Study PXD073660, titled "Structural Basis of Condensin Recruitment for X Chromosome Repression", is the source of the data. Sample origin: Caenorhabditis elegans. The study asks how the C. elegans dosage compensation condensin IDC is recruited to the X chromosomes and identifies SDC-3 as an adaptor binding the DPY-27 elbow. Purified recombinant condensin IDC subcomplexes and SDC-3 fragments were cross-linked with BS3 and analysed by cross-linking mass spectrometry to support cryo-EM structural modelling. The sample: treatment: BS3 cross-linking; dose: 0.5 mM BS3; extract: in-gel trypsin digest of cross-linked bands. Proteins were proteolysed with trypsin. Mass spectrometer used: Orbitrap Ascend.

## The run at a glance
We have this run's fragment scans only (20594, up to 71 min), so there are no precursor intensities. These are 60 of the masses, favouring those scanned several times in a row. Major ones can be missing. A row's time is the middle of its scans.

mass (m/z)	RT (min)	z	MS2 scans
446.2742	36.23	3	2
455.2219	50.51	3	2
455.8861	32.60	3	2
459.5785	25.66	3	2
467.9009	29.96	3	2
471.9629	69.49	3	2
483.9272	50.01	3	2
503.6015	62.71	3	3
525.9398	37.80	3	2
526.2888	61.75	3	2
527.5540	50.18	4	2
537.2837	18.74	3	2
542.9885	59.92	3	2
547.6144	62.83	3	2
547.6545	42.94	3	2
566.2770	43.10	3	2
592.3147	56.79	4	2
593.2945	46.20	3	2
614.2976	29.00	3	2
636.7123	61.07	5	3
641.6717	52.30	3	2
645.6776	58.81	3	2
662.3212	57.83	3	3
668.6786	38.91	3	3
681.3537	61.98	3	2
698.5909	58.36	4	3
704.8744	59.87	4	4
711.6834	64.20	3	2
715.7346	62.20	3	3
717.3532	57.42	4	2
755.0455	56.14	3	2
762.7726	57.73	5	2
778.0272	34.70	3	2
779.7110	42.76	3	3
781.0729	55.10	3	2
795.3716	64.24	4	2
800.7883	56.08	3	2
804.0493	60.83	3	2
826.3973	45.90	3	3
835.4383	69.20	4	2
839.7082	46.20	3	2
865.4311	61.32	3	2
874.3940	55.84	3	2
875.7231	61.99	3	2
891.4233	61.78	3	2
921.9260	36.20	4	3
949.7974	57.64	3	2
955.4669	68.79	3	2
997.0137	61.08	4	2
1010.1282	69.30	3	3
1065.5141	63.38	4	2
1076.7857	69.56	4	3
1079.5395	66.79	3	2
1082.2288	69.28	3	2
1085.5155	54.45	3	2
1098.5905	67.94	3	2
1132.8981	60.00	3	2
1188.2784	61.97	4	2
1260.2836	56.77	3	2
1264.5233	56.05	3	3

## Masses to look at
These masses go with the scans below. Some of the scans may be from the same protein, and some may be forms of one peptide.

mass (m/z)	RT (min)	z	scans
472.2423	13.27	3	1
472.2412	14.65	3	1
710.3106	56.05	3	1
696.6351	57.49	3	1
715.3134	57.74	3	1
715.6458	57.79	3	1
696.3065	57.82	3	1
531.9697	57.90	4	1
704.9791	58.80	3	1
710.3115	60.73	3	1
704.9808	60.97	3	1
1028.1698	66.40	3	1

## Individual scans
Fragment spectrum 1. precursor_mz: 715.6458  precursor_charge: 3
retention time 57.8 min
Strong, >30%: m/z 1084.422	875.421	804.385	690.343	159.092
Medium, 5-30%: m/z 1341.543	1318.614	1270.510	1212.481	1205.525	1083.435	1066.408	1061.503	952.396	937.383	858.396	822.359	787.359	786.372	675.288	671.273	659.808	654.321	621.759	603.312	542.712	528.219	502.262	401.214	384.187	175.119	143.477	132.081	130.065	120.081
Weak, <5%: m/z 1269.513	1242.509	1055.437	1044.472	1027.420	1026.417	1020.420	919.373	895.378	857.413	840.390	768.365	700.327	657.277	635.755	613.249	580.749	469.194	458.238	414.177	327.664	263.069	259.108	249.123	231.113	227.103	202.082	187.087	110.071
Suggested sequence: [Acetyl]-SFHNFFDM[Oxidation]WANSTTPER [about even, 60%]
Peaks accounted for: 110.071 (Imm-H) | 120.081 (Imm-F) | 159.092 (Imm-W) | 175.119 (y(1)) | 202.082 (internal-NS) | 227.103 (internal-PE) | 249.123 (a(2)) | 259.108 (b(2)-H2O) | 263.069 (internal-DM[Oxidation]) | 384.187 (y(3)-NH3) | 401.214 (y(3)) | 414.177 (b(3)) | 469.194 (b(7)++) | 502.262 (y(4)) | 528.219 (b(4)) | 542.712 (b(8)++) | 603.312 (y(5)) | 635.755 (b(9)++) | 657.277 (b(5)-H2O) | 671.273 (b(10)++) | 675.288 (b(5)) | 690.343 (y(6)) | 786.372 (y(7)-H2O) | 787.359 (y(7)-NH3) | 804.385 (y(7)) | 822.359 (b(6)) | 857.413 (y(8)-H2O) | 858.396 (y(8)-NH3) | 875.421 (y(8)) | 919.373 (b(7)-H2O) | 937.383 (b(7)) | 1020.420 (b(8)-CH4SO) | 1044.472 (y(9)-NH3) | 1061.503 (y(9)) | 1066.408 (b(8)-H2O) | 1084.422 (b(8)) | 1242.509 (a(9)) | 1270.510 (b(9)) | 1341.543 (b(10))

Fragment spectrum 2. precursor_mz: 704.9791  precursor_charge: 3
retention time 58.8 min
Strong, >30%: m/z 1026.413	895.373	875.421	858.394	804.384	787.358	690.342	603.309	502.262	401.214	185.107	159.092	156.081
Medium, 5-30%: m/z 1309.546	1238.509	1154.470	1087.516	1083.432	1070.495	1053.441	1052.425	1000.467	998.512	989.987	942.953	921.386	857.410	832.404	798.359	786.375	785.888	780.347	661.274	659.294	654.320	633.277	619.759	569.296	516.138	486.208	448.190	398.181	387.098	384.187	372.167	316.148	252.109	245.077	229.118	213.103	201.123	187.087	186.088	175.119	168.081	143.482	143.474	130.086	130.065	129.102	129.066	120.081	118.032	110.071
Suggested sequence: unknown

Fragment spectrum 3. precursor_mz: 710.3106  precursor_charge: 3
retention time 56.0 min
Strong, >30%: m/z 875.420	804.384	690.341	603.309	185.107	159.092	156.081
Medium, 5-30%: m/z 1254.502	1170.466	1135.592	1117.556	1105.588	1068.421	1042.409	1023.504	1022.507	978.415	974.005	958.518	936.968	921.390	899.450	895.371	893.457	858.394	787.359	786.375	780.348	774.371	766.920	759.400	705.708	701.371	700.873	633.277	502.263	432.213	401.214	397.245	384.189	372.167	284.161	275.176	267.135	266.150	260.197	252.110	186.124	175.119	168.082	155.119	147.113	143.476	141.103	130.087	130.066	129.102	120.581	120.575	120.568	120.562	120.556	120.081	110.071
Suggested sequence: unassigned

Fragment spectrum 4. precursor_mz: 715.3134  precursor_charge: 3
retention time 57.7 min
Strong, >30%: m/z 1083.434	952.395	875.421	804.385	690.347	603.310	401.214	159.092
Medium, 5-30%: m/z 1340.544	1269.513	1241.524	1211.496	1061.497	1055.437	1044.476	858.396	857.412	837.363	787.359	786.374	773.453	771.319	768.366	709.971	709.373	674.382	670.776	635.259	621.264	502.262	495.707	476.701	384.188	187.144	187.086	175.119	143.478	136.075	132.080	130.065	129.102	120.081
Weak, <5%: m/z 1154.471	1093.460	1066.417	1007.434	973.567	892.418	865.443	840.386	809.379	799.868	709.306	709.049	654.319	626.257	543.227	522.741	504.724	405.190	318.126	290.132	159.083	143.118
Suggested sequence: SFH[Carbamidomethyl]NFFDMWANSTTPER [more likely than not, 65%]
Peaks accounted for: 120.081 (Imm-F) | 159.092 (Imm-W) | 175.119 (y(1)) | 290.132 (internal-STT) | 318.126 (internal-MW) | 384.188 (y(3)-NH3) | 401.214 (y(3)) | 476.701 (b(7)++) | 502.262 (y(4)) | 522.741 (y(9)-NH3++) | 543.227 (b(4)) | 603.310 (y(5)) | 626.257 (b(9)-H2O++) | 635.259 (b(9)++) | 670.776 (b(10)++) | 690.347 (y(6)) | 709.306 (parent-H2O+++) | 771.319 (b(12)++) | 786.374 (y(7)-H2O) | 787.359 (y(7)-NH3) | 804.385 (y(7)) | 837.363 (b(6)) | 857.412 (y(8)-H2O) | 858.396 (y(8)-NH3) | 875.421 (y(8)) | 952.395 (b(7)) | 1044.476 (y(9)-NH3) | 1055.437 (a(8)) | 1061.497 (y(9)) | 1066.417 (b(8)-NH3) | 1083.434 (b(8)) | 1241.524 (a(9)) | 1269.513 (b(9)) | 1340.544 (b(10))

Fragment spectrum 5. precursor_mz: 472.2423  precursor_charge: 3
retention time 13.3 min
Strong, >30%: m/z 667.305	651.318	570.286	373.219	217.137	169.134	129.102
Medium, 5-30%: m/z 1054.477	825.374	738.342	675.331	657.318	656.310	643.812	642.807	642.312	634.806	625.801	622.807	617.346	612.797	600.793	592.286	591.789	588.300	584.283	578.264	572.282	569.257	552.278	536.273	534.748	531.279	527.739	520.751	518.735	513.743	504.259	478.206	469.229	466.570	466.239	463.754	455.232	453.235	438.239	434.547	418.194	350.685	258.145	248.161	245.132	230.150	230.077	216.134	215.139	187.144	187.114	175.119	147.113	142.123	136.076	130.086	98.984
Suggested sequence: LTENRH[Carbamidomethyl]EMVTK [about even, 50%] or LTENRHE[Carbamidomethyl]MVTK [less likely, 20%]
Positional isomers that this scan does not fully resolve.
Peaks accounted for (first sequence): 129.102 (y(1)-H2O) | 130.086 (y(1)-NH3) | 147.113 (y(1)) | 187.144 (a(2)) | 215.139 (b(2)) | 230.150 (y(2)-H2O) | 248.161 (y(2)) | 434.547 (y(10)+++) | 466.239 (parent-H2O+++) | 466.570 (parent-NH3+++) | 469.229 (b(7)++) | 534.748 (b(8)++) | 536.273 (y(8)++) | 584.283 (b(9)++) | 591.789 (y(9)-H2O++) | 592.286 (y(9)-H2O++ isotope) | 600.793 (y(9)++) | 625.801 (b(10)-H2O++) | 634.806 (b(10)++) | 642.312 (y(10)-H2O++) | 642.807 (y(10)-NH3++) | 651.318 (y(10)++)

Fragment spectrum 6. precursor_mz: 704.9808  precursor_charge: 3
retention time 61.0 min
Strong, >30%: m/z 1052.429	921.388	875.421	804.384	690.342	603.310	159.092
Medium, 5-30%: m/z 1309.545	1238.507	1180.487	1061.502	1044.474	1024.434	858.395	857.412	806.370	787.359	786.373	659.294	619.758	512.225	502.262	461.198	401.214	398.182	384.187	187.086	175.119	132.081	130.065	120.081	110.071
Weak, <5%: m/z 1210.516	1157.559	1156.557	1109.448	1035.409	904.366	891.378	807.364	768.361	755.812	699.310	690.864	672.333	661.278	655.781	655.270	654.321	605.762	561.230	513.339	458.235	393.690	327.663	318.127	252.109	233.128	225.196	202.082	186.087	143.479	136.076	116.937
Suggested sequence: [Delta:H(2)C(2)]-SFHNFFDMWANSTTPER [less likely, 35%]
Peaks accounted for: 110.071 (Imm-H) | 120.081 (Imm-F) | 159.092 (Imm-W) | 175.119 (y(1)) | 186.087 (internal-AN) | 202.082 (internal-NS) | 233.128 (a(2)) | 252.109 (internal-HN) | 318.127 (internal-MW) | 384.187 (y(3)-NH3) | 393.690 (y(7)-H2O++) | 398.182 (b(3)) | 401.214 (y(3)) | 461.198 (b(7)++) | 502.262 (y(4)) | 512.225 (b(4)) | 603.310 (y(5)) | 619.758 (b(9)++) | 655.270 (b(10)++) | 659.294 (b(5)) | 672.333 (y(6)-H2O) | 690.342 (y(6)) | 699.310 (parent-NH3+++) | 755.812 (b(12)++) | 786.373 (y(7)-H2O) | 787.359 (y(7)-NH3) | 804.384 (y(7)) | 857.412 (y(8)-H2O) | 858.395 (y(8)-NH3) | 875.421 (y(8)) | 904.366 (b(7)-NH3) | 921.388 (b(7)) | 1024.434 (a(8)) | 1035.409 (b(8)-NH3) | 1044.474 (y(9)-NH3) | 1052.429 (b(8)) | 1061.502 (y(9)) | 1210.516 (a(9)) | 1238.507 (b(9)) | 1309.545 (b(10))

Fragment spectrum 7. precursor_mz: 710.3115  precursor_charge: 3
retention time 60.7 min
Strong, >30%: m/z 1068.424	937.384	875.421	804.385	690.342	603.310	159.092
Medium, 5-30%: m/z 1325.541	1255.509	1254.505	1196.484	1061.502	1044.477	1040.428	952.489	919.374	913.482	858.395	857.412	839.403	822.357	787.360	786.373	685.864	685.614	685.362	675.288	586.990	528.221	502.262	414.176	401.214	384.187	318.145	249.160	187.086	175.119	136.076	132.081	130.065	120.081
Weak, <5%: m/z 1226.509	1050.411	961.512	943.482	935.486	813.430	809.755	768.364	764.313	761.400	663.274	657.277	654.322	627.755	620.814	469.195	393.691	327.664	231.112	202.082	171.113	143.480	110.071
Suggested sequence: [Acetyl]-SFHNFFDMWANSTTPER [about even, 40%]
Peaks accounted for: 110.071 (Imm-H) | 120.081 (Imm-F) | 159.092 (Imm-W) | 175.119 (y(1)) | 202.082 (internal-NS) | 384.187 (y(3)-NH3) | 393.691 (y(7)-H2O++) | 401.214 (y(3)) | 414.176 (b(3)) | 469.195 (b(7)++) | 502.262 (y(4)) | 528.221 (b(4)) | 603.310 (y(5)) | 627.755 (b(9)++) | 657.277 (b(5)-H2O) | 663.274 (b(10)++) | 675.288 (b(5)) | 690.342 (y(6)) | 786.373 (y(7)-H2O) | 787.360 (y(7)-NH3) | 804.385 (y(7)) | 822.357 (b(6)) | 857.412 (y(8)-H2O) | 858.395 (y(8)-NH3) | 875.421 (y(8)) | 919.374 (b(7)-H2O) | 937.384 (b(7)) | 1040.428 (a(8)) | 1044.477 (y(9)-NH3) | 1050.411 (b(8)-H2O) | 1061.502 (y(9)) | 1068.424 (b(8)) | 1226.509 (a(9)) | 1254.505 (b(9)) | 1255.509 (b(9) isotope) | 1325.541 (b(10))

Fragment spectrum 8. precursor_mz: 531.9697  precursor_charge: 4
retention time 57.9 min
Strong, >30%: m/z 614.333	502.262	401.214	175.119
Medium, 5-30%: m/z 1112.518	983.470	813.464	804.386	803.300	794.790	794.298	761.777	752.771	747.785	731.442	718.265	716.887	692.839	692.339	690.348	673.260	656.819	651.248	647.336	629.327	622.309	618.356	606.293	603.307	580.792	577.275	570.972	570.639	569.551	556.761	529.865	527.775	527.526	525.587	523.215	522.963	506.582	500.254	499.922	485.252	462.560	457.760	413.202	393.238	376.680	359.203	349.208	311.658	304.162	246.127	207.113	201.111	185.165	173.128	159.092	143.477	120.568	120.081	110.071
Suggested sequence: SFHNFFDMWANSTTPER with a calcium ion in place of two protons (+37.947 Da); the site is not settled [highly likely, 90%]
Peaks accounted for: 110.071 (Imm-H) | 120.081 (Imm-F) | 159.092 (Imm-W) | 175.119 (y(1)) | 201.111 (y(3)++) | 207.113 (a(2)) | 304.162 (y(2)) | 401.214 (y(3)) | 502.262 (y(4)) | 603.307 (y(5)) | 673.260 (y(11)++) | 690.348 (y(6)) | 718.265 (b(11)++) | 752.771 (b(12)-H2O++) | 761.777 (b(12)++) | 803.300 (b(13)-H2O++) | 804.386 (y(7))

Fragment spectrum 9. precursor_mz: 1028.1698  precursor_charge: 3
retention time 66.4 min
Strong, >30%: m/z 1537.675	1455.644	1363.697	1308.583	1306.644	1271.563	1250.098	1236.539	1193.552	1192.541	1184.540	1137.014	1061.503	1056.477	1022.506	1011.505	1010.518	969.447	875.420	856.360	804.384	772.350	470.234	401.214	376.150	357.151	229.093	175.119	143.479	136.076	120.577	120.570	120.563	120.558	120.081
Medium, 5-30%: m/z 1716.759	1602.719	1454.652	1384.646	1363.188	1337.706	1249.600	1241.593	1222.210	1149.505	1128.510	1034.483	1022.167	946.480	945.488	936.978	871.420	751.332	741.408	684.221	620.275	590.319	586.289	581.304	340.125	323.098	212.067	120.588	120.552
Suggested sequence: NNQLLLIK[Carbamyl]SFH[Oxidation]NFFDMWANSTTPER [less likely, 35%]
Peaks accounted for: 120.081 (Imm-F) | 175.119 (y(1)) | 212.067 (b(2)-NH3) | 229.093 (b(2)) | 340.125 (b(3)-NH3) | 357.151 (b(3)) | 401.214 (y(3)) | 470.234 (b(4)) | 586.289 (y(5)-NH3) | 804.384 (y(7)) | 875.420 (y(8)) | 936.978 (b(15)-H2O++) | 1011.505 (b(16)++) | 1022.167 (parent-H2O+++) | 1022.506 (parent-H2O+++ isotope) | 1061.503 (y(9)) | 1128.510 (y(18)-H2O++) | 1192.541 (y(10)) | 1241.593 (y(20)-H2O++) | 1454.652 (y(12)) | 1455.644 (y(12) isotope)

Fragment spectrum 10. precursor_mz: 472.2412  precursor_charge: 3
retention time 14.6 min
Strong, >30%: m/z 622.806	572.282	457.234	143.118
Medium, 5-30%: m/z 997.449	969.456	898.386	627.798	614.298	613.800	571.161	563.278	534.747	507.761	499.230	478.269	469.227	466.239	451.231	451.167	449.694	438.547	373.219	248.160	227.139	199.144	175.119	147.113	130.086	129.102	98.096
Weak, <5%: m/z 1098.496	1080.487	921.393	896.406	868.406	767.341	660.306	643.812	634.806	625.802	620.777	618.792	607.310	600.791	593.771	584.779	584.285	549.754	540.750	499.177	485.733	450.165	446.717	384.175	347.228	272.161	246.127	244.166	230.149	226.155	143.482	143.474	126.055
Suggested sequence: [Carbamidomethyl]-LTENRHEMVTK [highly likely, 85%]
Peaks accounted for: 129.102 (y(1)-H2O) | 130.086 (y(1)-NH3) | 143.118 (a(1)) | 147.113 (y(1)) | 230.149 (y(2)-H2O) | 244.166 (a(2)) | 248.160 (y(2)) | 272.161 (b(2)) | 347.228 (y(3)) | 466.239 (parent-H2O+++) | 469.227 (b(7)++) | 478.269 (y(4)) | 507.761 (y(8)++) | 534.747 (b(8)++) | 563.278 (y(9)-H2O++) | 572.282 (y(9)++) | 584.285 (b(9)++) | 607.310 (y(5)) | 613.800 (y(10)-H2O++) | 614.298 (y(10)-NH3++) | 622.806 (y(10)++) | 625.802 (b(10)-H2O++) | 634.806 (b(10)++)

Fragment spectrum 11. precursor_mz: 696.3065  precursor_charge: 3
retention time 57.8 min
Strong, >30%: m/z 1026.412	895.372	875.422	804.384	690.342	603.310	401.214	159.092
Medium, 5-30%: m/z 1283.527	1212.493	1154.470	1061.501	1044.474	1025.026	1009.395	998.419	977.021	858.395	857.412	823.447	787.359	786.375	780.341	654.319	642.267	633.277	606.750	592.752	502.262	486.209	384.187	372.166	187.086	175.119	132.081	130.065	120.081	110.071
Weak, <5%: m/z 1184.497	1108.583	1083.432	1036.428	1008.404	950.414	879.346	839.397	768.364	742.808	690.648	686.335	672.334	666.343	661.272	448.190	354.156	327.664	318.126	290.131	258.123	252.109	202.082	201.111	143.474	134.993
Against scan 8, this peptide measures about 37.95 Da lighter. Recurring here: that scan's y(1), y(3), y(3)++, y(4), y(5), y(6) and y(7). Moved by the same mass, divided by the ion's charge: scan 8's b(12)++ to 742.808.
Suggested sequence: SFHNFFDMWANSTTPER [almost certain, 99%]
Peaks accounted for: 110.071 (Imm-H) | 120.081 (Imm-F) | 159.092 (Imm-W) | 175.119 (y(1)) | 201.111 (y(3)++) | 202.082 (internal-NS) | 252.109 (internal-HN) | 258.123 (internal-WA) | 290.131 (internal-MW-CO) | 318.126 (internal-MW) | 354.156 (b(3)-H2O) | 372.166 (b(3)) | 384.187 (y(3)-NH3) | 401.214 (y(3)) | 448.190 (b(7)++) | 486.209 (b(4)) | 502.262 (y(4)) | 603.310 (y(5)) | 606.750 (b(9)++) | 633.277 (b(5)) | 642.267 (b(10)++) | 672.334 (y(6)-H2O) | 690.342 (y(6)) | 742.808 (b(12)++) | 780.341 (b(6)) | 786.375 (y(7)-H2O) | 787.359 (y(7)-NH3) | 804.384 (y(7)) | 857.412 (y(8)-H2O) | 858.395 (y(8)-NH3) | 875.422 (y(8)) | 895.372 (b(7)) | 998.419 (a(8)) | 1008.404 (b(8)-H2O) | 1009.395 (b(8)-NH3) | 1026.412 (b(8)) | 1044.474 (y(9)-NH3) | 1061.501 (y(9)) | 1184.497 (a(9)) | 1212.493 (b(9)) | 1283.527 (b(10))

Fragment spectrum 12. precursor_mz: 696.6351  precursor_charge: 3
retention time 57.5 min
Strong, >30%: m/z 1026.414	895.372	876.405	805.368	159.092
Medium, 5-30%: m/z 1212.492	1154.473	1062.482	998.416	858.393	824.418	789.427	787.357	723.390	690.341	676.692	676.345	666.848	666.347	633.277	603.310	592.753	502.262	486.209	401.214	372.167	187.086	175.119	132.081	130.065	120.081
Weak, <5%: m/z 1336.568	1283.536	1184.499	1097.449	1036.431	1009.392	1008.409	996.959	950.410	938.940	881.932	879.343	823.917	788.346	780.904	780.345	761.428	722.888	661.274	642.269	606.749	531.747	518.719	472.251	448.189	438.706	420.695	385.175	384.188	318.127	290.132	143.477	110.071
Compared with scan 11, the neutral mass is about 0.99 Da heavier. Shared peaks include scan 11's b(9)++, b(10), b(10)++, y(1), y(3), y(4), y(5) and y(6). Moved by the same mass: that scan's y(7) to 805.368, y(8) to 876.405, y(9) to 1062.482.
Suggested sequence: SFHNFFDMWAN[Deamidated]STTPER [almost certain, 99%]
Peaks accounted for: 110.071 (Imm-H) | 120.081 (Imm-F) | 159.092 (Imm-W) | 175.119 (y(1)) | 290.132 (internal-MW-CO) | 318.127 (internal-MW) | 372.167 (b(3)) | 384.188 (y(3)-NH3) | 401.214 (y(3)) | 438.706 (y(8)++) | 448.189 (b(7)++) | 486.209 (b(4)) | 502.262 (y(4)) | 531.747 (y(9)++) | 603.310 (y(5)) | 606.749 (b(9)++) | 633.277 (b(5)) | 642.269 (b(10)++) | 690.341 (y(6)) | 780.345 (b(6)) | 787.357 (y(7)-H2O) | 788.346 (y(7)-NH3) | 805.368 (y(7)) | 858.393 (y(8)-H2O) | 876.405 (y(8)) | 895.372 (b(7)) | 998.416 (a(8)) | 1008.409 (b(8)-H2O) | 1009.392 (b(8)-NH3) | 1026.414 (b(8)) | 1062.482 (y(9)) | 1184.499 (a(9)) | 1212.492 (b(9)) | 1283.536 (b(10))

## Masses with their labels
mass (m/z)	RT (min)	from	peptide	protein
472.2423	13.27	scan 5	LTENRH[Carbamidomethyl]EMVTK (uncertain)	capg-1, if the peptide is right
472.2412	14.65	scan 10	[Carbamidomethyl]-LTENRHEMVTK	capg-1
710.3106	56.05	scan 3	unassigned	-
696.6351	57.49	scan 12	SFHNFFDMWAN[Deamidated]STTPER	capg-1
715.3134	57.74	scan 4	SFH[Carbamidomethyl]NFFDMWANSTTPER (uncertain)	capg-1, if the peptide is right
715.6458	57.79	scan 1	[Acetyl]-SFHNFFDM[Oxidation]WANSTTPER (uncertain)	capg-1, if the peptide is right
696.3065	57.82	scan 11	SFHNFFDMWANSTTPER	capg-1
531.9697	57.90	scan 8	SFHNFFDMWANSTTPER and a calcium ion in place of two protons (+37.947 Da), position not fixed by the fragments	capg-1
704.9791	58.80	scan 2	unassigned	-
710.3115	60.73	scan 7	[Acetyl]-SFHNFFDMWANSTTPER (only a guess)	capg-1, if the peptide is right
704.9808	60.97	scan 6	[Delta:H(2)C(2)]-SFHNFFDMWANSTTPER (only a guess)	capg-1, if the peptide is right
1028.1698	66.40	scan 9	NNQLLLIK[Carbamyl]SFH[Oxidation]NFFDMWANSTTPER (only a guess)	capg-1, if the peptide is right

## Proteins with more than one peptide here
- Scans 8, 10, 11 and 12: 2 peptides of Condensin complex subunit capg-1 (capg-1, G5EFJ4). These scans cover residues 893-920 of its 1153 residues. Scans 1, 4, 5, 6, 7 and 9 may belong here too.